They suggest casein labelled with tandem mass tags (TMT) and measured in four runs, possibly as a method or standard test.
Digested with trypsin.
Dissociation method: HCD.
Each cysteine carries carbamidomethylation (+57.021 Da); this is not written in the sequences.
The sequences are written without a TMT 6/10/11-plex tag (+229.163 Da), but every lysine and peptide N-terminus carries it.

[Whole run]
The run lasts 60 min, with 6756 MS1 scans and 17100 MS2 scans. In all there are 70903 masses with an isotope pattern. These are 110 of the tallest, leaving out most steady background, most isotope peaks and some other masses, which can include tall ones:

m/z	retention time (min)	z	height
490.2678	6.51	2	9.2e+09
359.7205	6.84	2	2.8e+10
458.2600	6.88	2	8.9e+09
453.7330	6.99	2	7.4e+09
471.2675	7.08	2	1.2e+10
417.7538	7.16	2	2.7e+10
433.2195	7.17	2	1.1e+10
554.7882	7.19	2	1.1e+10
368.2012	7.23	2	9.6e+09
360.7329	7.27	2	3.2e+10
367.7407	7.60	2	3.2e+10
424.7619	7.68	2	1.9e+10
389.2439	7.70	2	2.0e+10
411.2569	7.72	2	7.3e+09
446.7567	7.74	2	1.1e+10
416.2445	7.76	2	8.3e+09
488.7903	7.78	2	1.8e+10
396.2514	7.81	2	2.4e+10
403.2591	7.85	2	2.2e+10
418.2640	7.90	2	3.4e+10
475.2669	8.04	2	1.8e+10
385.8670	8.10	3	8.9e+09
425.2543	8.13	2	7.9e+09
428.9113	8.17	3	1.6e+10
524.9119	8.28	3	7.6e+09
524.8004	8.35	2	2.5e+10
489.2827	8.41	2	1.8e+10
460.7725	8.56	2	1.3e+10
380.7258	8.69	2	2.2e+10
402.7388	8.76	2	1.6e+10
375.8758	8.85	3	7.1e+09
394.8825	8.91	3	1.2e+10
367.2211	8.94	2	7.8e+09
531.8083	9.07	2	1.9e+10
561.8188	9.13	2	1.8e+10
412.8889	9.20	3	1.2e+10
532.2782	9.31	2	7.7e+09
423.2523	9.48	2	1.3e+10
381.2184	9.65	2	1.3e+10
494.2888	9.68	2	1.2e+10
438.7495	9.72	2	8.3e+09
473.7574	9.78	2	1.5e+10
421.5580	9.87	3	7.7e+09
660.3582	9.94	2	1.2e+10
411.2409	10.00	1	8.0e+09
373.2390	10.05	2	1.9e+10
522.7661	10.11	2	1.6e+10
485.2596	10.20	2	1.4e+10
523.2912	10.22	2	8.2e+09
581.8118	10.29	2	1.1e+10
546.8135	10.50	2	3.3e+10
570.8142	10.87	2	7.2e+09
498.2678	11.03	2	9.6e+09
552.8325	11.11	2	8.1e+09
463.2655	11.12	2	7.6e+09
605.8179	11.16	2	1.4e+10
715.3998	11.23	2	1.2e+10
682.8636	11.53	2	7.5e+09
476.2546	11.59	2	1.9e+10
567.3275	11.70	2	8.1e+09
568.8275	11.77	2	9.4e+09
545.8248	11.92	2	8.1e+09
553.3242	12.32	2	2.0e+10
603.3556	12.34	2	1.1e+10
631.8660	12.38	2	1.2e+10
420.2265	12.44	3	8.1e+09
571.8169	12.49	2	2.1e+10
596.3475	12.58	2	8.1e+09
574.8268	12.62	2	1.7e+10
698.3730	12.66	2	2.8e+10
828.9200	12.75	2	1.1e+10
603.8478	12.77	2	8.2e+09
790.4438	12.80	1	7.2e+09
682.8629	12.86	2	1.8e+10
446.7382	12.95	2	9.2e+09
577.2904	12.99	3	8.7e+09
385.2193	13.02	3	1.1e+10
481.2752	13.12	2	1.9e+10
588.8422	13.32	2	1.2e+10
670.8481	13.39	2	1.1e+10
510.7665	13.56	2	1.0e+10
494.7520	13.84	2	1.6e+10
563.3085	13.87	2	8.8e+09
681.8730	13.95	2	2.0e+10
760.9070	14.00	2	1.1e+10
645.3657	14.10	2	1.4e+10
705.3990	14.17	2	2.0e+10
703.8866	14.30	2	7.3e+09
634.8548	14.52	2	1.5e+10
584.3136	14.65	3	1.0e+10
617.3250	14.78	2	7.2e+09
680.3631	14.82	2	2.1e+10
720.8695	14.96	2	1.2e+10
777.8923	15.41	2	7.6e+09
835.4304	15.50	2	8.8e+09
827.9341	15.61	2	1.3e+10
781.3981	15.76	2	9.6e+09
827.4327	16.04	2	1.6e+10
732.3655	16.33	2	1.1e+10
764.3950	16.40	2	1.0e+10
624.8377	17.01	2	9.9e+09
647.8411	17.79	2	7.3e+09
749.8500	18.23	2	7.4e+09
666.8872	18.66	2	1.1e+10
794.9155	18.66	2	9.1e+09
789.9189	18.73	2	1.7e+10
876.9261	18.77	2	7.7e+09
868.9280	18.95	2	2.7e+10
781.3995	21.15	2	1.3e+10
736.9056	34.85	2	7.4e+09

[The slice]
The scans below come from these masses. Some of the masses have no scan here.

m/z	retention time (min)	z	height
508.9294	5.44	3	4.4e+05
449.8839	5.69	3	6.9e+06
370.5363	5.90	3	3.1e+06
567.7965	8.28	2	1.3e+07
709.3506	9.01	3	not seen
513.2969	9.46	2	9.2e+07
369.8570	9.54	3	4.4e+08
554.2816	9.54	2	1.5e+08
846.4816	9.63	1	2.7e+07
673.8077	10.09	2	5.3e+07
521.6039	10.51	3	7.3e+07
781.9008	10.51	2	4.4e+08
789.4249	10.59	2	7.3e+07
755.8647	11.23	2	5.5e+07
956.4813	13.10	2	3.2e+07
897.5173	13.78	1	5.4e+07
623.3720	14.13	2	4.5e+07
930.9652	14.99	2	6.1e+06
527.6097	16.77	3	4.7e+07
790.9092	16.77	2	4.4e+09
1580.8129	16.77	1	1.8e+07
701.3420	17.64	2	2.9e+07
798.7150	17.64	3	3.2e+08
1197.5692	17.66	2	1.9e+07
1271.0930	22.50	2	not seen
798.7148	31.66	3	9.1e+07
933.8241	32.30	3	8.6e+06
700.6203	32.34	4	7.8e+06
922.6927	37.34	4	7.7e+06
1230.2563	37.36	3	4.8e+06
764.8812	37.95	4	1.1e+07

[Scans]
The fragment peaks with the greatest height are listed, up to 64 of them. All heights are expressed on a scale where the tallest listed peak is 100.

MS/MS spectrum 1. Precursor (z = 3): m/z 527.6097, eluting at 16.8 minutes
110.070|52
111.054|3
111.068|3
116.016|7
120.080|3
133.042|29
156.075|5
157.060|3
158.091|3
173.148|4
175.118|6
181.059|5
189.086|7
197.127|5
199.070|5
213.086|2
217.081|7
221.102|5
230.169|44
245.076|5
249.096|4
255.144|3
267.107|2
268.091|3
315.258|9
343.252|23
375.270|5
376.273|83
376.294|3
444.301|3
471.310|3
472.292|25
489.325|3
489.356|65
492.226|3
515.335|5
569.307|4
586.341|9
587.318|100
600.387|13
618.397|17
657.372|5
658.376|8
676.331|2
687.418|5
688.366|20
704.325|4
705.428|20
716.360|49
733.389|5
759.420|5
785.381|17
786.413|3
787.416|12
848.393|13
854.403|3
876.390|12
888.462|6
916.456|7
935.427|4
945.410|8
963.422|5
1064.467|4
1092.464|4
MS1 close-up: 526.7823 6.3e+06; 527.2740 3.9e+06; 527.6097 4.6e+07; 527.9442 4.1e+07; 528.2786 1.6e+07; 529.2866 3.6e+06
Interpreted peaks: {"y1 +K": 376.273, "y2 +L": 489.356, "y3 +E": 618.397, "y4 +S": 705.428, "b1 +L": 343.252, "b2 +E": 472.292, "b3 +D": 587.318, "b4 +E": 716.360, "b5 +C": 876.390, "b6 +S": 963.422, "b7 +E": 1092.464, "y3-H2O": 600.387, "y4-H2O": 687.418, "b3-H2O": 569.307, "b6-H2O": 945.410, "a1": 315.258, "a2": 444.301, "a4": 688.366, "a5": 848.393, "a6": 935.427, "a7": 1064.467, "internal-SE-CO": 189.086, "internal-SE-H2O": 199.070, "internal-SE": 217.081, "internal-ED": 245.076, "Imm-C(cam)": 133.042, "whole tag": 230.169}
Match: LEDECSELK (confidence 0.99)

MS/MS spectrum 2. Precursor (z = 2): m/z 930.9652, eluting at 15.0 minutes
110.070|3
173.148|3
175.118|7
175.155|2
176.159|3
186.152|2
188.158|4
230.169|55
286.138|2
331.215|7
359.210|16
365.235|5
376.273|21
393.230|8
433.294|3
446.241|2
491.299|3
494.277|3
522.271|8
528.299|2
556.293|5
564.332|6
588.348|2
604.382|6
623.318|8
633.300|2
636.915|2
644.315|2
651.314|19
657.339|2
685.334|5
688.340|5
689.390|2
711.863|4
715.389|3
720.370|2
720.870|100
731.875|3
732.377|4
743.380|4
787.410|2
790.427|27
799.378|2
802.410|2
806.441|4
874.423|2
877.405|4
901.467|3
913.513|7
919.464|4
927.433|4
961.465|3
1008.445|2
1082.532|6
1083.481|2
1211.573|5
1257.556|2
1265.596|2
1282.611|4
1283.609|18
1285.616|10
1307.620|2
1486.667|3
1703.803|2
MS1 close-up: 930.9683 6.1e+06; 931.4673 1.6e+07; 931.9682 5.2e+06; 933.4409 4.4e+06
Interpreted peaks: {"y1 +K": 376.273, "y2 +D": 491.299, "y3 +L": 604.382, "y5 +SD": 806.441, "b1 +Y": 393.230, "b2 +Y": 556.293, "b3 +E": 685.334, "b4 +N": 799.378, "b5 +Q": 927.433, "b8 +QSD": 1257.556, "y9-H2O^2": 644.315, "a1": 365.235, "a2": 528.299, "a3": 657.339, "whole tag": 230.169}
Match: YYENQQSDLDK (confidence 0.99)

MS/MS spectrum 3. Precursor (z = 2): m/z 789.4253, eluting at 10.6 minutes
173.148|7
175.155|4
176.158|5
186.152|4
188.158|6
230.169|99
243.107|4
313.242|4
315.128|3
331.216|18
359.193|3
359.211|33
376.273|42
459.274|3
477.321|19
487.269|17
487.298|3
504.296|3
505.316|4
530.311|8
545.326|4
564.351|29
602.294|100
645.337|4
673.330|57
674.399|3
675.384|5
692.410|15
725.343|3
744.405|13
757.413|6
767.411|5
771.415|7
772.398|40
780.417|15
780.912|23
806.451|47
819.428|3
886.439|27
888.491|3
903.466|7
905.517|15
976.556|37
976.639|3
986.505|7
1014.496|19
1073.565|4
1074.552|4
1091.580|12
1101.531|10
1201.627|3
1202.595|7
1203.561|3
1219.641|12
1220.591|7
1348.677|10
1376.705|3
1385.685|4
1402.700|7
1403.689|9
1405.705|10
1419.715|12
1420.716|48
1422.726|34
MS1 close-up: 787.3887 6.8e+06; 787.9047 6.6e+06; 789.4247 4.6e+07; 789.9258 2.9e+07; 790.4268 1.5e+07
Interpreted peaks: {"y1 +K": 376.273, "y2 +T": 477.321, "y3 +S": 564.351, "y4 +Q": 692.410, "y5 +N": 806.451, "y6 +V": 905.517, "y7 +A": 976.556, "y8 +D": 1091.580, "y9 +Q": 1219.641, "b1 +E": 359.211, "b2 +Q": 487.269, "b3 +D": 602.294, "b4 +A": 673.330, "b5 +V": 772.398, "b6 +N": 886.439, "b7 +Q": 1014.496, "b8 +S": 1101.531, "y4-H2O": 674.399, "y4-NH3": 675.384, "y6-NH3": 888.491, "y8-H2O": 1073.565, "y8-NH3": 1074.552, "y9-H2O": 1201.627, "a1": 331.216, "a2": 459.274, "a4": 645.337, "a5": 744.405, "a7": 986.505, "prec-H2O^2": 780.417, "prec-NH3^2": 780.912, "internal-NQ": 243.107, "internal-QDA": 315.128, "whole tag": 230.169}
Match: EQDAVNQSTK (confidence 0.99)

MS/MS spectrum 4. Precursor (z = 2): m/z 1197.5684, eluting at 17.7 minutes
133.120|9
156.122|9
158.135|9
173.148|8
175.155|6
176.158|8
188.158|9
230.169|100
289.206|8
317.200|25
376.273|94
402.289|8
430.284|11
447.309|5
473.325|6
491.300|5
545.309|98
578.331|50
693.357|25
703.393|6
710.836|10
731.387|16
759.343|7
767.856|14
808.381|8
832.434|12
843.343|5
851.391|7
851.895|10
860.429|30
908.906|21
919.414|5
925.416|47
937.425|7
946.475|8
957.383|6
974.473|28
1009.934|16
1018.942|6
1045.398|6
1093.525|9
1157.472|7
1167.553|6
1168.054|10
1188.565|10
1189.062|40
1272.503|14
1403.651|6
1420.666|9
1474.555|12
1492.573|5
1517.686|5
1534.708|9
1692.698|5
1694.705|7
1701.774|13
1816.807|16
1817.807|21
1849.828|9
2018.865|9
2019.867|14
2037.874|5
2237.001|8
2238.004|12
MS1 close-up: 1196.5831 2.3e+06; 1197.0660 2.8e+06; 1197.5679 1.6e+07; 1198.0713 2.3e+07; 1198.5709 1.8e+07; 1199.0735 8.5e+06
Interpreted peaks: {"y1 +K": 376.273, "y2 +D": 491.300, "y3 +S": 578.331, "y4 +D": 693.357, "y5 +D": 808.381, "y6 +E": 937.425, "y7 +R": 1093.525, "y10 +PTE": 1420.666, "y10^2": 710.836, "y11 +N": 1534.708, "y11^2": 767.856, "y13 +WE": 1849.828, "y13^2": 925.416, "b1 +S": 317.200, "b2 +L": 430.284, "b3 +D": 545.309, "b4 +W": 731.387, "b5 +E": 860.429, "b6 +N": 974.473, "b12": 1701.774, "b12^2": 851.391, "b13 +D": 1816.807, "b13^2": 908.906, "b15 +SD": 2018.865, "b15^2": 1009.934, "y6-H2O": 919.414, "y10-NH3": 1403.651, "y11-NH3": 1517.686, "y11-NH3^2": 759.343, "a1": 289.206, "a2": 402.289, "a4": 703.393, "a5": 832.434, "a6": 946.475, "prec-H2O^2": 1188.565, "prec-NH3^2": 1189.062, "whole tag": 230.169, "b12^2 isotope": 851.895, "b13 isotope": 1817.807, "b15 isotope": 2019.867}
Match: SLDWENPTEREDDSDK (confidence 0.99)

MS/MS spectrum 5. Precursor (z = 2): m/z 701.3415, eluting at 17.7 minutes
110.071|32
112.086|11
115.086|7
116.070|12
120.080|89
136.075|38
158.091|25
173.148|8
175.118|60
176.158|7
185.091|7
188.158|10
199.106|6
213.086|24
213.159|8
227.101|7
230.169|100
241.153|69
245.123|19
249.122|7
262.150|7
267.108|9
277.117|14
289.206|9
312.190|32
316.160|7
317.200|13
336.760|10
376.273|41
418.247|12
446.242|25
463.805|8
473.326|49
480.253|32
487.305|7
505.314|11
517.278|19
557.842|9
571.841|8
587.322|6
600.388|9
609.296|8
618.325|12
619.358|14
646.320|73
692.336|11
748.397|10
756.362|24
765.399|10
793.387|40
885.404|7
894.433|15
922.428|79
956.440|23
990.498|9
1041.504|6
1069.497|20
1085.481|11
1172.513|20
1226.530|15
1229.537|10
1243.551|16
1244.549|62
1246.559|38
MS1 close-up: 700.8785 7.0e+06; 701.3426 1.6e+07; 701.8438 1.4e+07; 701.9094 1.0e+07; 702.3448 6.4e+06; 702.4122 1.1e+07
Interpreted peaks: {"y1 +R": 175.118, "y2 +S": 262.150, "y4 +FA": 480.253, "y5 +E": 609.296, "y6 +F": 756.362, "y7 +E": 885.404, "y8 +A": 956.440, "y9 +E": 1085.481, "b1 +S": 317.200, "b2 +E": 446.242, "b3 +A": 517.278, "b4 +E": 646.320, "b5 +F": 793.387, "b6 +E": 922.428, "b7 +F": 1069.497, "y1-NH3": 158.091, "y2-NH3": 245.123, "y3-NH3": 316.160, "a1": 289.206, "a2": 418.247, "a4": 618.325, "a6": 894.433, "a7": 1041.504, "prec-H2O^2": 692.336, "internal-EF-CO": 249.122, "internal-EF": 277.117, "Imm-R-NH3": 112.086, "Imm-F": 120.080, "whole tag": 230.169}
Match: SEAEFEFASR (confidence 0.99)

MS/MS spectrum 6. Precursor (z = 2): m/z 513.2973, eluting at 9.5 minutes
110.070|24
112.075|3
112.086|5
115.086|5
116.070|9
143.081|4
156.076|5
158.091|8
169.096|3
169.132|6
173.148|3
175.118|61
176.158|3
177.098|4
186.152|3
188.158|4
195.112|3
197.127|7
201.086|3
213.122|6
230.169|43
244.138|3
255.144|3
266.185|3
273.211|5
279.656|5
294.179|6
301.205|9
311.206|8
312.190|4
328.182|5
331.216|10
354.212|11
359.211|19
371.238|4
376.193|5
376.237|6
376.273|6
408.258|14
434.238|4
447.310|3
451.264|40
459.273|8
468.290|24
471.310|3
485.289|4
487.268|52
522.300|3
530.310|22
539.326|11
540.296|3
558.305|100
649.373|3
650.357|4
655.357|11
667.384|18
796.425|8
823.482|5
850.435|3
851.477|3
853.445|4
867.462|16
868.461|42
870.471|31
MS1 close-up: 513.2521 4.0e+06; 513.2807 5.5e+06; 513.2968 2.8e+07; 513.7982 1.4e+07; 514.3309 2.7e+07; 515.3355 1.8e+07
Interpreted peaks: {"y1 +R": 175.118, "y3 +PV": 371.238, "y4 +P": 468.290, "y5 +A": 539.326, "y6 +Q": 667.384, "b1 +Q(+0.98)": 359.211, "b2 +Q": 487.268, "b3 +A": 558.305, "b4 +P": 655.357, "b6 +PV": 851.477, "y1-NH3": 158.091, "y3-NH3": 354.212, "y4-NH3": 451.264, "y5-NH3": 522.300, "y6-NH3": 650.357, "b3-H2O": 540.296, "a1": 331.216, "a2": 459.273, "a3": 530.310, "a6": 823.482, "internal-AP": 169.096, "internal-PV-CO": 169.132, "internal-PP": 195.112, "internal-PV": 197.127, "internal-PPV": 294.179, "Imm-R-NH3": 112.086, "whole tag": 230.169}
Match: Q(+0.98)QAPPVR (confidence 0.99)

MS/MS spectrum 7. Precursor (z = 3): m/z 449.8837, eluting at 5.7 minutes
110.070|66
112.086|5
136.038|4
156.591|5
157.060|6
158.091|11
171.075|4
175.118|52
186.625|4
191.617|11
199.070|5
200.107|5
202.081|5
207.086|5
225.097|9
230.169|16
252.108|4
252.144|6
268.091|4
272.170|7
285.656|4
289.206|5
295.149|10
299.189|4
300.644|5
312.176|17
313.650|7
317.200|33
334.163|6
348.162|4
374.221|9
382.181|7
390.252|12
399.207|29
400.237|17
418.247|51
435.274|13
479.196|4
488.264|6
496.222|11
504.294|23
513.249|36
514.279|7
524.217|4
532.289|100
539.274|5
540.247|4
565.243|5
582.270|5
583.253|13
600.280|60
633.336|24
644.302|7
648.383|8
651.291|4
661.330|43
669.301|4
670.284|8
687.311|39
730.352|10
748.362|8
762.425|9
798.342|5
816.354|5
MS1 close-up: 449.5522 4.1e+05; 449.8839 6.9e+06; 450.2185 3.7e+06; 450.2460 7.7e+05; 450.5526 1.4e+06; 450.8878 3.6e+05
Interpreted peaks: {"y1 +R": 175.118, "y2 +H": 312.176, "y2^2": 156.591, "y3 +S": 399.207, "y3^2": 200.107, "y4 +N": 513.249, "y5 +S": 600.280, "y5^2": 300.644, "y6 +S": 687.311, "y7 +E": 816.354, "b1 +S": 317.200, "b2 +T": 418.247, "b3 +N": 532.289, "b4 +E": 661.330, "b5 +S": 748.362, "y1-NH3": 158.091, "y2-NH3": 295.149, "y3-NH3": 382.181, "y4-NH3": 496.222, "y5-H2O": 582.270, "y5-NH3": 583.253, "y6-H2O": 669.301, "y6-NH3": 670.284, "y7-H2O": 798.342, "b2-H2O": 400.237, "b3-H2O": 514.279, "b4-NH3": 644.302, "b5-H2O": 730.352, "a1": 289.206, "a2": 390.252, "a3": 504.294, "a4": 633.336, "internal-SN": 202.081, "internal-SH-H2O": 207.086, "internal-SH": 225.097, "Imm-H": 110.070, "Imm-R-NH3": 112.086, "whole tag": 230.169}
Match: STNESSNSHR (confidence 0.99)

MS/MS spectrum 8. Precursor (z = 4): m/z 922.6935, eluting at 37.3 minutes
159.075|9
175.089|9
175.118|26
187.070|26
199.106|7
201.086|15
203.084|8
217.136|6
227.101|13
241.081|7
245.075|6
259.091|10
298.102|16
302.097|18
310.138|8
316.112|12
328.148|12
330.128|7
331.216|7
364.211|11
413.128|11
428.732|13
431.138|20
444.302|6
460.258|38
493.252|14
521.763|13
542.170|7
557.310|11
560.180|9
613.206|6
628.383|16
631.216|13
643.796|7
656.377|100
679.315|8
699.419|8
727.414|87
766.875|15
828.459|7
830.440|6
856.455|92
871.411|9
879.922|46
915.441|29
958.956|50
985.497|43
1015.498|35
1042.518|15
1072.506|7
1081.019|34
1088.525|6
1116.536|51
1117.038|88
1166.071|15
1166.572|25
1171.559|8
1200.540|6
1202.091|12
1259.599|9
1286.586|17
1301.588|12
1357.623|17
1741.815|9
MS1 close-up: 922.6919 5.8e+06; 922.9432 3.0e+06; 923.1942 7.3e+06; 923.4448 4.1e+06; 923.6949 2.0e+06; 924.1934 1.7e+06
Interpreted peaks: {"y1 +R": 175.118, "y3 +LR": 444.302, "y6 +QEE": 830.440, "y8 +EE": 1088.525, "y12^2": 766.875, "y14^2 +PE": 879.922, "y15^2 +A": 915.441, "y16^2 +S": 958.956, "y17^2 +L": 1015.498, "y18^2 +M": 1081.019, "y19^2 +A": 1116.536, "y20^2 +V": 1166.071, "b1 +T": 331.216, "b2 +E": 460.258, "b3 +P": 557.310, "b4 +V": 656.377, "b5 +A": 727.414, "b6 +E": 856.455, "b7 +E": 985.497, "b8 +G": 1042.518, "b9 +E": 1171.559, "b10 +D": 1286.586, "b11 +A": 1357.623, "y9-NH3": 1200.540, "y10-NH3": 1301.588, "y14-NH3": 1741.815, "y14-NH3^2": 871.411, "y18-NH3^2": 1072.506, "a4": 628.383, "a5": 699.419, "a6": 828.459, "internal-SA": 159.075, "internal-AM-CO": 175.089, "internal-EG": 187.070, "internal-EP-CO": 199.106, "internal-AE": 201.086, "internal-AM": 203.084, "internal-EP": 227.101, "internal-EE-H2O": 241.081, "internal-ED": 245.075, "internal-EE": 259.091, "internal-EEG-H2O": 298.102, "internal-GED": 302.097, "internal-PET-H2O": 310.138, "internal-EEG": 316.112, "internal-PET": 328.148, "internal-AEE": 330.128, "internal-EGED": 431.138, "y19^2 isotope": 1117.038, "y20^2 isotope": 1166.572}
Match: TEPVAEEGEDAVAMLSAPETLTEEEQEELRR (confidence 0.99)

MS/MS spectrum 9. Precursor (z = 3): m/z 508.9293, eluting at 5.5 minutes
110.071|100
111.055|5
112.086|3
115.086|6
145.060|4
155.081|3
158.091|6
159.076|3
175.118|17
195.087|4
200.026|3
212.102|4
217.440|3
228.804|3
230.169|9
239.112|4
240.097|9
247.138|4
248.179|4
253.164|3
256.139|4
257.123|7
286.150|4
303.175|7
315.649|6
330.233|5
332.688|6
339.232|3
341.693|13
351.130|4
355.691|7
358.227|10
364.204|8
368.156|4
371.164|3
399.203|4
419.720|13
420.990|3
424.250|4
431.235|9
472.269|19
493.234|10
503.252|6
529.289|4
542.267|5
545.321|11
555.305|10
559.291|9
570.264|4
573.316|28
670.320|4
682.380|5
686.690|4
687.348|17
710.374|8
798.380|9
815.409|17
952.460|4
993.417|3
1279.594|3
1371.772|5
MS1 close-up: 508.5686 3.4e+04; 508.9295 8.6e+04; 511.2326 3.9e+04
Interpreted peaks: {"y1 +R": 175.118, "y2 +Q": 303.175, "y3 +Q": 431.235, "y4 +Q": 559.291, "y5 +Q": 687.348, "y6 +Q": 815.409, "y7 +H": 952.460, "b1 +Q": 358.227, "b2 +N": 472.269, "b3 +T": 573.316, "b4 +H": 710.374, "b4^2": 355.691, "b5^2 +Q": 419.720, "y1-NH3": 158.091, "y2-NH3": 286.150, "y4-NH3": 542.267, "y5-NH3": 670.320, "y6-NH3": 798.380, "b3-H2O": 555.305, "a1": 330.233, "a3": 545.321, "a4": 682.380, "prec-NH3^3": 503.252, "internal-TH": 239.112, "internal-QQ": 257.123, "Imm-H": 110.071, "Imm-R-NH3": 112.086, "whole tag": 230.169}
Match: QNTHQQQQQR (confidence 0.99)

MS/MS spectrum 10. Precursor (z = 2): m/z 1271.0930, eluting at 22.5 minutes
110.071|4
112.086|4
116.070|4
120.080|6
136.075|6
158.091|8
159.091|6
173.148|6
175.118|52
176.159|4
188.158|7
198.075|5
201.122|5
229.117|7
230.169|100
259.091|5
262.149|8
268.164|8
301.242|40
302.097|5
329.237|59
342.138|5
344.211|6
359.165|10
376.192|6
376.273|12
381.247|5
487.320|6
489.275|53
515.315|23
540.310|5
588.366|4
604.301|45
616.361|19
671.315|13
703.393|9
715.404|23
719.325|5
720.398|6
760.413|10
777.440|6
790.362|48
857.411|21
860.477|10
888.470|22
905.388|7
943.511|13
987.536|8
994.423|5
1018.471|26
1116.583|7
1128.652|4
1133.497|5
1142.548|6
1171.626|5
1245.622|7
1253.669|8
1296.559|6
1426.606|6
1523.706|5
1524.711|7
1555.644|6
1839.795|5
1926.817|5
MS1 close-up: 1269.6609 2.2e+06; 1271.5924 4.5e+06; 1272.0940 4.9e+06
Interpreted peaks: {"y1 +R": 175.118, "y2 +S": 262.149, "y3 +N": 376.192, "y4 +I": 489.275, "y5 +D": 604.301, "y6 +D": 719.325, "y7 +A": 790.362, "y8 +D": 905.388, "y9 +L": 1018.471, "y10 +D": 1133.497, "y11 +Y": 1296.559, "b1 +V": 329.237, "b2 +W": 515.315, "b3 +T": 616.361, "b4 +S": 703.393, "b5 +G": 760.413, "b6 +Q": 888.470, "b7 +V": 987.536, "b8 +E": 1116.583, "b9 +E": 1245.622, "b11 +YD": 1523.706, "y1-NH3": 158.091, "y3-NH3": 359.165, "a1": 301.242, "a2": 487.320, "a3": 588.366, "a6": 860.477, "internal-VE-CO": 201.122, "internal-VE": 229.117, "internal-EE": 259.091, "internal-DAD": 302.097, "Imm-R-NH3": 112.086, "Imm-Y": 136.075, "Imm-W": 159.091, "whole tag": 230.169, "b11 isotope": 1524.711}
Match: VWTSGQVEEYDLDADDINSR (confidence 0.99)

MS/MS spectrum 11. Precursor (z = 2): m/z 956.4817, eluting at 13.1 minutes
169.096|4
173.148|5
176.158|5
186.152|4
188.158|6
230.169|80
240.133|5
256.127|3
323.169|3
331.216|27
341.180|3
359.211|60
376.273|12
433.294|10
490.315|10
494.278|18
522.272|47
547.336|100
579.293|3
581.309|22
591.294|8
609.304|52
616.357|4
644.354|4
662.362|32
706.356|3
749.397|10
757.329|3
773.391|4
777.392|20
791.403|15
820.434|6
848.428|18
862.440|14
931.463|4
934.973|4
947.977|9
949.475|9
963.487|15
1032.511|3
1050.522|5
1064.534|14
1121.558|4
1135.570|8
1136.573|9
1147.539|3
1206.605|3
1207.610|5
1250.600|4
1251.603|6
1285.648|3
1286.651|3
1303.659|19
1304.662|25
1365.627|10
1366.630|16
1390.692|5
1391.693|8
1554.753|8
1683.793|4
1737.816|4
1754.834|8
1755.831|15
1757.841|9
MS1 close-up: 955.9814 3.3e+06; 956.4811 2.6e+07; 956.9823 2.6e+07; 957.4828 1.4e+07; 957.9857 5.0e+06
Interpreted peaks: {"y1 +K": 376.273, "y2 +G": 433.294, "y3 +G": 490.315, "y4 +G": 547.336, "y5 +N(+0.98)": 662.362, "y6 +E": 791.403, "y7 +A": 862.440, "y8 +T": 963.487, "y9 +T": 1064.534, "y10 +A": 1135.570, "y11 +A": 1206.605, "y12 +P": 1303.659, "y13 +S": 1390.692, "b1 +E": 359.211, "b2 +Y": 522.272, "b3 +S": 609.304, "b4 +P": 706.356, "b5 +A": 777.392, "b6 +A": 848.428, "b7 +T": 949.475, "b8 +T": 1050.522, "b9 +A": 1121.558, "b10 +E": 1250.600, "b11 +N(+0.98)": 1365.627, "y6-H2O": 773.391, "y12-H2O": 1285.648, "b3-H2O": 591.294, "b7-H2O": 931.463, "b8-H2O": 1032.511, "a1": 331.216, "a2": 494.278, "a3": 581.309, "a5": 749.397, "a6": 820.434, "prec-NH3^2": 947.977, "internal-PA": 169.096, "internal-PAA": 240.133, "internal-SPA": 256.127, "internal-PAAT": 341.180, "whole tag": 230.169, "y10 isotope": 1136.573, "b10 isotope": 1251.603, "y12-H2O isotope": 1286.651, "y12 isotope": 1304.662, "b11 isotope": 1366.630, "y13 isotope": 1391.693}
Match: EYSPAATTAEN(+0.98)GGGK (confidence 0.99)

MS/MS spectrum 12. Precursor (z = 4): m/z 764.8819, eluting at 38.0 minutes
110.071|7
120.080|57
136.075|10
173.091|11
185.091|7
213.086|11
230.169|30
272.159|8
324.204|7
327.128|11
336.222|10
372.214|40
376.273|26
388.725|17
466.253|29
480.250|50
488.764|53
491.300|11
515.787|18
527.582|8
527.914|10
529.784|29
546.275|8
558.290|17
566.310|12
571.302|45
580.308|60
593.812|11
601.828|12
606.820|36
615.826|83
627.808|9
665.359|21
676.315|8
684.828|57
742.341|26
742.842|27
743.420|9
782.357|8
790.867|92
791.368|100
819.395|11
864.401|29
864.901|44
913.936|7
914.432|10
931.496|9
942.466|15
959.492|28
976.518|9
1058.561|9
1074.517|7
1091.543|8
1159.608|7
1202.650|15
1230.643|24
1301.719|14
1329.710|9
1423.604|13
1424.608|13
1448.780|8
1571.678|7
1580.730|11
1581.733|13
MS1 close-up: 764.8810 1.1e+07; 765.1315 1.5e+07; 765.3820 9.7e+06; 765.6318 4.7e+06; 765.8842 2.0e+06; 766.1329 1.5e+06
Interpreted peaks: {"y1 +K": 376.273, "y2 +D": 491.300, "y3^2 +R": 324.204, "y4^2 +E": 388.725, "y6 +AE": 976.518, "y6^2": 488.764, "y7 +D": 1091.543, "y7^2": 546.275, "y8^2 +Y": 627.808, "y9^2 +N": 684.828, "y10^2 +D": 742.341, "y11 +P": 1580.730, "y11^2": 790.867, "y11^3": 527.582, "y12^2 +F": 864.401, "y13^2 +V": 913.936, "b4": 743.420, "b4^2": 372.214, "b6 +SE": 959.492, "b6^2": 480.250, "b7 +V": 1058.561, "b7^2": 529.784, "b8 +T": 1159.608, "b8^2": 580.308, "b9 +A": 1230.643, "b9^2": 615.826, "b10 +V": 1329.710, "b10^2": 665.359, "y7-NH3": 1074.517, "y9-NH3^2": 676.315, "y11-NH3^2": 782.357, "b6-NH3": 942.466, "b8-H2O^2": 571.302, "b9-H2O^2": 606.820, "a6": 931.496, "a9": 1202.650, "a10": 1301.719, "internal-TA": 173.091, "internal-PD-CO": 185.091, "internal-PD": 213.086, "internal-VTA": 272.159, "internal-PDN": 327.128, "Imm-F": 120.080, "Imm-Y": 136.075, "whole tag": 230.169, "y11^3 isotope": 527.914, "y10^2 isotope": 742.842, "y11^2 isotope": 791.368, "y12^2 isotope": 864.901, "y13^2 isotope": 914.432, "y11 isotope": 1581.733}
Match: IREDSEVTAVFPDNYDAEERDK (confidence 0.99)

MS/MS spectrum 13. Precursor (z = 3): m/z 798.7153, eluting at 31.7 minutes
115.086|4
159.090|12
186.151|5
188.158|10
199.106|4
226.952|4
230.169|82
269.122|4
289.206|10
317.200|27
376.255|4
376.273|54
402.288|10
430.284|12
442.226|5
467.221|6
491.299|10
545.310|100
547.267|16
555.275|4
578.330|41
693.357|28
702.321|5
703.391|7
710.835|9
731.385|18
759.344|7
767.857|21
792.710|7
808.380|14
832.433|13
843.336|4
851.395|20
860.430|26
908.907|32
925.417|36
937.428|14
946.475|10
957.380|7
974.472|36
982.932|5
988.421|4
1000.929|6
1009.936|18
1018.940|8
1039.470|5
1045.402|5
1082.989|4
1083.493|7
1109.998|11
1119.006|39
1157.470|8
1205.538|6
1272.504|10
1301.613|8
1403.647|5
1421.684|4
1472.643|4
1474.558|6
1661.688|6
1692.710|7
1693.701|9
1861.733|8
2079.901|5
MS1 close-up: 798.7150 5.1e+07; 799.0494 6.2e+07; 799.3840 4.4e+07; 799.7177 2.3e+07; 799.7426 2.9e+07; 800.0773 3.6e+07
The same neutral mass as scan 4, at another charge, but 14 min later. The peaks in common include that scan's y2, y3, y4, y5, y6, y10^2, y11^2 and y13^2.
Interpreted peaks: {"y1 +K": 376.273, "y2 +D": 491.299, "y3 +S": 578.330, "y4 +D": 693.357, "y5 +D": 808.380, "y6 +E": 937.428, "y7^2 +R": 547.267, "y10^2 +PTE": 710.835, "y11^2 +N": 767.857, "y13^2 +WE": 925.417, "y14^2 +D": 982.932, "y15^2 +L": 1039.470, "b1 +S": 317.200, "b2 +L": 430.284, "b3 +D": 545.310, "b4 +W": 731.385, "b5 +E": 860.430, "b6 +N": 974.472, "b9 +PTE": 1301.613, "b12^2 +RED": 851.395, "b13^2 +D": 908.907, "b15^2 +SD": 1009.936, "y8-NH3": 1205.538, "y10-NH3": 1403.647, "y10-NH3^2": 702.321, "y11-NH3^2": 759.344, "b15-H2O^2": 1000.929, "a1": 289.206, "a2": 402.288, "a4": 703.391, "a5": 832.433, "a6": 946.475, "prec-H2O^3": 792.710, "internal-PT": 199.106, "Imm-W": 159.090, "whole tag": 230.169}
Match: SLDWENPTEREDDSDK (confidence 0.99)

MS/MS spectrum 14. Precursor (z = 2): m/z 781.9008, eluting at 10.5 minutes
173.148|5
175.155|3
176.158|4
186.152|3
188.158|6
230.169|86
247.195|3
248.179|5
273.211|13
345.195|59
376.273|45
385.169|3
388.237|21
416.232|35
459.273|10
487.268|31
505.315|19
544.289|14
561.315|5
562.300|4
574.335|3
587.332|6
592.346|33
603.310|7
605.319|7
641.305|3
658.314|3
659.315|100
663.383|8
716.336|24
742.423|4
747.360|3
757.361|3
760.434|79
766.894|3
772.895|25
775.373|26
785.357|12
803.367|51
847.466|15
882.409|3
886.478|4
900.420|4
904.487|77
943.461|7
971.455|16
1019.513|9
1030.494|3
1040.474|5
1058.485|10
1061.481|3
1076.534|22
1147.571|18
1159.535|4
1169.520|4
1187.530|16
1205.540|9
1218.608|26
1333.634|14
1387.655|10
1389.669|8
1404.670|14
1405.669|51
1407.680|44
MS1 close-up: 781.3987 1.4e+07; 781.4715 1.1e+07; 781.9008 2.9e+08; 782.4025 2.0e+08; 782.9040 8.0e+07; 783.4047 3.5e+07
Interpreted peaks: {"y1 +K": 376.273, "y2 +E": 505.315, "y3 +S": 592.346, "y4 +A": 663.383, "y5 +P": 760.434, "y6 +S": 847.466, "y7 +G": 904.487, "y8 +D": 1019.513, "y9 +G": 1076.534, "y10 +A": 1147.571, "y11 +A": 1218.608, "b1 +D": 345.195, "b2 +A": 416.232, "b3 +A": 487.268, "b4 +G": 544.289, "b5 +D": 659.315, "b6 +G": 716.336, "b7 +S": 803.367, "b8 +P": 900.420, "b9 +A": 971.455, "b10 +S": 1058.485, "b11 +E": 1187.530, "y3-H2O": 574.335, "y5-H2O": 742.423, "y7-H2O": 886.478, "b5-H2O": 641.305, "b7-H2O": 785.357, "b8-H2O": 882.409, "b10-H2O": 1040.474, "b11-H2O": 1169.520, "a2": 388.237, "a3": 459.273, "a7": 775.373, "a9": 943.461, "a10": 1030.494, "a11": 1159.535, "prec-H2O^2": 772.895, "internal-PASE": 385.169, "whole tag": 230.169}
Match: DAAGDGSPASEK (confidence 0.99)

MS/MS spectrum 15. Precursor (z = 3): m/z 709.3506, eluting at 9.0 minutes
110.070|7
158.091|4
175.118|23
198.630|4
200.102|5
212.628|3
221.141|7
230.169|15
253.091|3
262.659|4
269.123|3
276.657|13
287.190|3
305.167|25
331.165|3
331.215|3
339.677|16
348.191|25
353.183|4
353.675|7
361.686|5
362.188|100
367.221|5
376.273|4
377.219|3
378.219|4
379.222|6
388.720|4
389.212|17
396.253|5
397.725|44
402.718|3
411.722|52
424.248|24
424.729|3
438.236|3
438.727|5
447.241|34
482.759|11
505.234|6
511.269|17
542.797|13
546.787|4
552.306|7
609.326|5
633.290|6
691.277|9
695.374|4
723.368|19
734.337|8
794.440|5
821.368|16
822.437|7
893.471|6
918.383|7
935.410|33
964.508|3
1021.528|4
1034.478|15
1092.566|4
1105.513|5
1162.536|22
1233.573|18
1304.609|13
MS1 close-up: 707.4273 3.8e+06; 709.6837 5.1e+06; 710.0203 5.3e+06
Interpreted peaks: {"y1 +R": 175.118, "y4 +SNE": 505.234, "y5 +Q": 633.290, "y6 +T": 734.337, "y7 +S": 821.368, "y8 +N": 935.410, "y9 +V": 1034.478, "y10 +A": 1105.513, "y11 +G": 1162.536, "y12 +A": 1233.573, "y13 +A": 1304.609, "b1 +G": 287.190, "b2 +H": 424.248, "b2^2": 212.628, "b3 +Q": 552.306, "b3^2": 276.657, "b4 +G": 609.326, "b4^2": 305.167, "b5 +N": 723.368, "b5^2": 362.188, "b6 +V": 822.437, "b6^2": 411.722, "b7 +A": 893.471, "b7^2": 447.241, "b8 +A": 964.508, "b8^2": 482.759, "b9 +G": 1021.528, "b9^2": 511.269, "b10 +A": 1092.566, "b10^2": 546.787, "y1-NH3": 158.091, "y8-NH3": 918.383, "b5-H2O^2": 353.183, "b5-NH3^2": 353.675, "b6-H2O^2": 402.718, "b7-H2O^2": 438.236, "b7-NH3^2": 438.727, "a2": 396.253, "a5": 695.374, "a6": 794.440, "internal-AAG": 200.102, "Imm-H": 110.070, "whole tag": 230.169}
Match: GHQGNVAAGAVNSTQSNER (confidence 0.99)

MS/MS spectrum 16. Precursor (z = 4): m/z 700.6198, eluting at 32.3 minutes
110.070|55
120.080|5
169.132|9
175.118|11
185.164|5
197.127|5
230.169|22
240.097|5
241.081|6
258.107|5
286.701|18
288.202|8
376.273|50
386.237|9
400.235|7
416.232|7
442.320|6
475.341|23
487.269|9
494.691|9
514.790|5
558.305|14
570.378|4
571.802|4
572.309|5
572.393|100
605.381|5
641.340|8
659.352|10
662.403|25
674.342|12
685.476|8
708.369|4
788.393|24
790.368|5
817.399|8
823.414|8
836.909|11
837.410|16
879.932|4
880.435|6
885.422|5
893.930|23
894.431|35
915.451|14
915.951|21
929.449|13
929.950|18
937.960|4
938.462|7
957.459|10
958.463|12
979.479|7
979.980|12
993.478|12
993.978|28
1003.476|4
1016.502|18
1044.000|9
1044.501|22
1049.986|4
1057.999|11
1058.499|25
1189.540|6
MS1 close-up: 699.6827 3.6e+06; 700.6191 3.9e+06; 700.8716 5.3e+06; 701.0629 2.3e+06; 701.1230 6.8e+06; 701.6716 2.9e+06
Interpreted peaks: {"y1 +K": 376.273, "y2 +V": 475.341, "y3 +P": 572.393, "y3^2": 286.701, "y4 +L": 685.476, "b2 +GE": 416.232, "b3 +A": 487.269, "b4 +A": 558.305, "b5 +T": 659.352, "b6 +E": 788.393, "b8 +LD": 1016.502, "b13^2": 836.909, "b14^2 +N": 893.930, "b15^2 +A": 929.449, "b16^2 +Q": 993.478, "b17^2 +E": 1057.999, "b5-H2O": 641.340, "b14-NH3^2": 885.422, "internal-PV-CO": 169.132, "internal-PV": 197.127, "internal-QE-H2O": 240.097, "internal-QE": 258.107, "whole tag": 230.169, "b13^2 isotope": 837.410, "b14^2 isotope": 894.431, "b15^2 isotope": 929.950, "b17^2 isotope": 1058.499}
Match: GEAATELDLEREENAQELPVK (confidence 0.99)

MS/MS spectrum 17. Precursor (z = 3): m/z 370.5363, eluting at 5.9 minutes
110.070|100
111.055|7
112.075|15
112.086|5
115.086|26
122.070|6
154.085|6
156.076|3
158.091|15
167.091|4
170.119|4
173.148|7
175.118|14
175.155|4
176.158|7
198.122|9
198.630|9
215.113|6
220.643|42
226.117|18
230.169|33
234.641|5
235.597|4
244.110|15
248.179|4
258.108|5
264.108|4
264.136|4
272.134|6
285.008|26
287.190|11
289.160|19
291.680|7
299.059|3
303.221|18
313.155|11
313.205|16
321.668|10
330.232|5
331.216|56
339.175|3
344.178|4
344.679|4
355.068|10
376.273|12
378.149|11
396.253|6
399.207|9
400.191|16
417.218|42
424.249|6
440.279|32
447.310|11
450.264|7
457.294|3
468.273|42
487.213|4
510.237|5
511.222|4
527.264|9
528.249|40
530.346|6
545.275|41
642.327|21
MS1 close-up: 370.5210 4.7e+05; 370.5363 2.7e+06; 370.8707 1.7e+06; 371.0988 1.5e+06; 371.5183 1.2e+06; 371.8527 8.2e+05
Interpreted peaks: {"y1 +R": 175.118, "y3 +GG": 289.160, "y4 +Q": 417.218, "y5 +Q": 545.275, "y6 +P": 642.327, "y6^2": 321.668, "b1 +T": 331.216, "b2 +H": 468.273, "b2^2": 234.641, "y1-NH3": 158.091, "y2-NH3": 215.113, "y3-NH3": 272.134, "y4-H2O": 399.207, "y4-NH3": 400.191, "y5-NH3": 528.249, "y6-NH3^2": 313.155, "b2-H2O": 450.264, "a1": 303.221, "a2": 440.279, "internal-PQ-CO": 198.122, "internal-PQ": 226.117, "Imm-H": 110.070, "Imm-R-NH3": 112.086, "whole tag": 230.169}
Match: THPQQGGR (confidence 0.99)

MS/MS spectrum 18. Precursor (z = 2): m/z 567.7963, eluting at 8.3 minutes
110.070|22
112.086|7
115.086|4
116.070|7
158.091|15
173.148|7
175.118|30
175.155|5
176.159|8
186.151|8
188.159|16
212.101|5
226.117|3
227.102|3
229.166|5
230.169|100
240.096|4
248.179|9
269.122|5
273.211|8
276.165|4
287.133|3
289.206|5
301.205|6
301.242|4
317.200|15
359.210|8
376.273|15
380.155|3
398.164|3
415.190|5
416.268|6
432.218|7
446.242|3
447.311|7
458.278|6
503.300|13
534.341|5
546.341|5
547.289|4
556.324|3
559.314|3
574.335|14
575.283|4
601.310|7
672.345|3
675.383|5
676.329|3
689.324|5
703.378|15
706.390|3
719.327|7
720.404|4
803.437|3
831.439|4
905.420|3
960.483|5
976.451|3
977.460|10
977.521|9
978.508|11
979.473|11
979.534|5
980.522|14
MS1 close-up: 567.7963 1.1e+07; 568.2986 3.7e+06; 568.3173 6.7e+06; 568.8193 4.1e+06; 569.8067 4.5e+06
Interpreted peaks: {"y1 +R": 175.118, "y3 +QE": 432.218, "y6 +SAE": 719.327, "b1 +S": 317.200, "b2 +V": 416.268, "b3 +S": 503.300, "b4 +A": 574.335, "b5 +E": 703.378, "b6 +Q": 831.439, "b7 +E": 960.483, "y1-NH3": 158.091, "y2-NH3": 287.133, "y3-NH3": 415.190, "b4-H2O": 556.324, "a1": 289.206, "a4": 546.341, "a5": 675.383, "a6": 803.437, "Imm-R-NH3": 112.086, "whole tag": 230.169}
Match: SVSAEQER (confidence 0.99)

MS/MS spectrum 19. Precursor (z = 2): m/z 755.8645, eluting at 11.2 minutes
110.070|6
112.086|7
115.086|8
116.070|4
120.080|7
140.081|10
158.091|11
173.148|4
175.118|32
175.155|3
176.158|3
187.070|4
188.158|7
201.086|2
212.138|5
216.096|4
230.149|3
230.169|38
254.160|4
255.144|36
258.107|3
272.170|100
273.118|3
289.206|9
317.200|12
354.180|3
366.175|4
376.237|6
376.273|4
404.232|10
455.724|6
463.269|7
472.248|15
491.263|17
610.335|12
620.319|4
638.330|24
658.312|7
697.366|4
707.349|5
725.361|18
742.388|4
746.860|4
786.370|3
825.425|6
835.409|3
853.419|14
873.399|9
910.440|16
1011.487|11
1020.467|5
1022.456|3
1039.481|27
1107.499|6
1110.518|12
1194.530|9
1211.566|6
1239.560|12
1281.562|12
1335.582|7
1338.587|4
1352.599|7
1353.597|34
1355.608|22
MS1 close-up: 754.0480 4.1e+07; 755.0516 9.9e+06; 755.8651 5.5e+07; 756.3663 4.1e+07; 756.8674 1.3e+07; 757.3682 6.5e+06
Interpreted peaks: {"y1 +R": 175.118, "y2 +P": 272.170, "y4 +AE": 472.248, "y6 +GE": 658.312, "y7 +Q": 786.370, "y8 +S": 873.399, "y9 +F": 1020.467, "y10 +S": 1107.499, "y11 +S": 1194.530, "b1 +S": 317.200, "b2 +S": 404.232, "b3 +S": 491.263, "b4 +F": 638.330, "b5 +S": 725.361, "b6 +Q": 853.419, "b7 +G": 910.440, "b8 +E": 1039.481, "b9 +A": 1110.518, "b10 +E": 1239.560, "y1-NH3": 158.091, "y2-H2O": 254.160, "y2-NH3": 255.144, "b4-H2O": 620.319, "b5-H2O": 707.349, "b6-H2O": 835.409, "b8-NH3": 1022.456, "a1": 289.206, "a2": 376.237, "a3": 463.269, "a4": 610.335, "a5": 697.366, "a6": 825.425, "a8": 1011.487, "a10": 1211.566, "prec-H2O^2": 746.860, "internal-GE": 187.070, "internal-EA": 201.086, "internal-SQ": 216.096, "internal-GEA": 258.107, "internal-SQG": 273.118, "Imm-R-NH3": 112.086, "Imm-F": 120.080, "whole tag": 230.169}
Match: SSSFSQGEAEPR (confidence 0.99)

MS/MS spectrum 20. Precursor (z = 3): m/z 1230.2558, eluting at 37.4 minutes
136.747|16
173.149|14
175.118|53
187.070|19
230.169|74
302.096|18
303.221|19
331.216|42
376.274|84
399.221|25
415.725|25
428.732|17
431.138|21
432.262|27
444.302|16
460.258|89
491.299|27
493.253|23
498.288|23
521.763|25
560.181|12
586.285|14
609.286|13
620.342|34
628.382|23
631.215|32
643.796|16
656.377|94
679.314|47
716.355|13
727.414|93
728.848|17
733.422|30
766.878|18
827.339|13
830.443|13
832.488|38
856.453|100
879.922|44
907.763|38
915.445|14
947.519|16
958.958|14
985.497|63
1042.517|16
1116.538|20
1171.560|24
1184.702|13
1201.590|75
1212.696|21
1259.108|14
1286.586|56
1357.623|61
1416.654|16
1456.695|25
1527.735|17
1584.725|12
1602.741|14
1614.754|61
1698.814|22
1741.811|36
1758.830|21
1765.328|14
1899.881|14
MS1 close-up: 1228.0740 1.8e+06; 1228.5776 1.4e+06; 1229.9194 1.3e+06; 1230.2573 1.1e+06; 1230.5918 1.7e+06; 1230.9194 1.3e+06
Interpreted peaks: {"y1 +R": 175.118, "y3 +LR": 444.302, "y6 +QEE": 830.443, "y6^2": 415.725, "y9^2 +EEE": 609.286, "y11^2 +LT": 716.355, "y12^2 +T": 766.878, "y14 +PE": 1758.830, "y14^2": 879.922, "y15^2 +A": 915.445, "y16^2 +S": 958.958, "y19^2 +AML": 1116.538, "y21^2 +AV": 1201.590, "y22^2 +D": 1259.108, "y25^2 +EGE": 1416.654, "y29^2": 1614.754, "b1 +T": 331.216, "b2 +E": 460.258, "b4 +PV": 656.377, "b5 +A": 727.414, "b6 +E": 856.453, "b7 +E": 985.497, "b8 +G": 1042.517, "b9 +E": 1171.560, "b10 +D": 1286.586, "b11 +A": 1357.623, "b12 +V": 1456.695, "b13 +A": 1527.735, "y14-NH3": 1741.811, "y16-NH3": 1899.881, "a1": 303.221, "a2": 432.262, "a4": 628.382, "internal-EG": 187.070, "internal-GED": 302.096, "internal-EGED": 431.138, "whole tag": 230.169}
Match: TEPVAEEGEDAVAMLSAPETLTEEEQEELRR at M+1 (confidence 0.99)

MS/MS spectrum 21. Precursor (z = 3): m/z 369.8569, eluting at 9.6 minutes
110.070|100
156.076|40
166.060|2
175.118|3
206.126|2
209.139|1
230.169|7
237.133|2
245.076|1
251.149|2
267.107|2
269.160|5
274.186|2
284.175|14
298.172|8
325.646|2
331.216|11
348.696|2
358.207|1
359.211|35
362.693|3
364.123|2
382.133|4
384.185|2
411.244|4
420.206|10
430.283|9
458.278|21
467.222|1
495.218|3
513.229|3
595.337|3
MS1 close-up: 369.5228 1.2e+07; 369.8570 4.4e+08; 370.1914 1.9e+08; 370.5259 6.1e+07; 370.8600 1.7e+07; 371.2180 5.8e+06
Interpreted peaks: {"y1 +H": 156.076, "y2 +L": 269.160, "y3 +D": 384.185, "y4 +E": 513.229, "y5^2 +H": 325.646, "b1 +E": 359.211, "b2 +V": 458.278, "b3 +H": 595.337, "b3^2": 298.172, "b4^2 +E": 362.693, "b5^2 +D": 420.206, "y2-H2O": 251.149, "y4-H2O": 495.218, "a1": 331.216, "a2": 430.283, "internal-VH-CO": 209.139, "internal-VH": 237.133, "internal-ED": 245.076, "internal-HE": 267.107, "internal-HED-H2O": 364.123, "internal-HED": 382.133, "Imm-H": 110.070, "whole tag": 230.169}
Match: EVHEDLH (confidence 0.99)

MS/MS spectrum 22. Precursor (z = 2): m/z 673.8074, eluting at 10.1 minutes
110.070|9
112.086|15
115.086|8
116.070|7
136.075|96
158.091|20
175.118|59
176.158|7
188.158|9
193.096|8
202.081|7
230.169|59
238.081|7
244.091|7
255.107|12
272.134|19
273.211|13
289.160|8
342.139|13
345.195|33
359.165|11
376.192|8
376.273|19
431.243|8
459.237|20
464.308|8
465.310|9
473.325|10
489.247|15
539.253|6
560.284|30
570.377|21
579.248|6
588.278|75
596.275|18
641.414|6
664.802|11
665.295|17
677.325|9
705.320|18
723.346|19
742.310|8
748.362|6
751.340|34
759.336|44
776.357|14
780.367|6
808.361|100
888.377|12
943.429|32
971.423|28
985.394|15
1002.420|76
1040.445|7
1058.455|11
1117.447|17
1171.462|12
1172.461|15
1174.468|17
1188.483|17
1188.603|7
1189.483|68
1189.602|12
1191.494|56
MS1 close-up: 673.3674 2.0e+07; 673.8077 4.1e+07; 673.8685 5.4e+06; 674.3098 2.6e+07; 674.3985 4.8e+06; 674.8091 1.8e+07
Interpreted peaks: {"y1 +R": 175.118, "y2 +N": 289.160, "y3 +S": 376.192, "y4 +Y": 539.253, "y5 +G": 596.275, "y6 +Y": 759.336, "y7 +E": 888.377, "y8 +N": 1002.420, "b1 +D": 345.195, "b2 +N": 459.237, "b3 +E": 588.278, "b4 +Y": 751.340, "b5 +G": 808.361, "b6 +Y": 971.423, "b7 +S": 1058.455, "y1-NH3": 158.091, "y2-NH3": 272.134, "y3-NH3": 359.165, "y5-NH3": 579.248, "y6-NH3": 742.310, "y8-NH3": 985.394, "b7-H2O": 1040.445, "a2": 431.243, "a3": 560.284, "a4": 723.346, "a5": 780.367, "a6": 943.429, "prec-H2O^2": 664.802, "prec-NH3^2": 665.295, "internal-SN": 202.081, "internal-NE": 244.091, "Imm-R-NH3": 112.086, "Imm-Y": 136.075, "whole tag": 230.169}
Match: DNEYGYSNR (confidence 0.99)

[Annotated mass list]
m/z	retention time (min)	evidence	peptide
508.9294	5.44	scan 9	QNTHQQQQQR
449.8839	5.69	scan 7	STNESSNSHR
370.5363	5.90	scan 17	THPQQGGR
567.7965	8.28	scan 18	SVSAEQER
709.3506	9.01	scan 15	GHQGNVAAGAVNSTQSNER
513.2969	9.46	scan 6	Q(+0.98)QAPPVR
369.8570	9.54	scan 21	EVHEDLH
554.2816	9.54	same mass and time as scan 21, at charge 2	EVHEDLH
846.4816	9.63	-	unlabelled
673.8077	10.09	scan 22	DNEYGYSNR
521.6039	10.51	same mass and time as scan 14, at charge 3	DAAGDGSPASEK
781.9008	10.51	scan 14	DAAGDGSPASEK
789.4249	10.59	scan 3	EQDAVNQSTK
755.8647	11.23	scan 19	SSSFSQGEAEPR
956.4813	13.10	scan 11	EYSPAATTAEN(+0.98)GGGK
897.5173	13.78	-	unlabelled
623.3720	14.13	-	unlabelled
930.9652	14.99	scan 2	YYENQQSDLDK
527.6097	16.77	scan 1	LEDECSELK
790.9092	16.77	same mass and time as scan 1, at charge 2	LEDECSELK
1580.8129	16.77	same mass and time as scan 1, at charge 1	LEDECSELK
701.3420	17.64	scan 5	SEAEFEFASR
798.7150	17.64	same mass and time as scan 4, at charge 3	SLDWENPTEREDDSDK
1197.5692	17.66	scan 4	SLDWENPTEREDDSDK
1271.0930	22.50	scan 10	VWTSGQVEEYDLDADDINSR
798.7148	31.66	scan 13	SLDWENPTEREDDSDK
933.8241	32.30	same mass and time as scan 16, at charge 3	GEAATELDLEREENAQELPVK
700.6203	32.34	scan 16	GEAATELDLEREENAQELPVK
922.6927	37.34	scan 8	TEPVAEEGEDAVAMLSAPETLTEEEQEELRR
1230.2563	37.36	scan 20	TEPVAEEGEDAVAMLSAPETLTEEEQEELRR at M+1
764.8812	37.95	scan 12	IREDSEVTAVFPDNYDAEERDK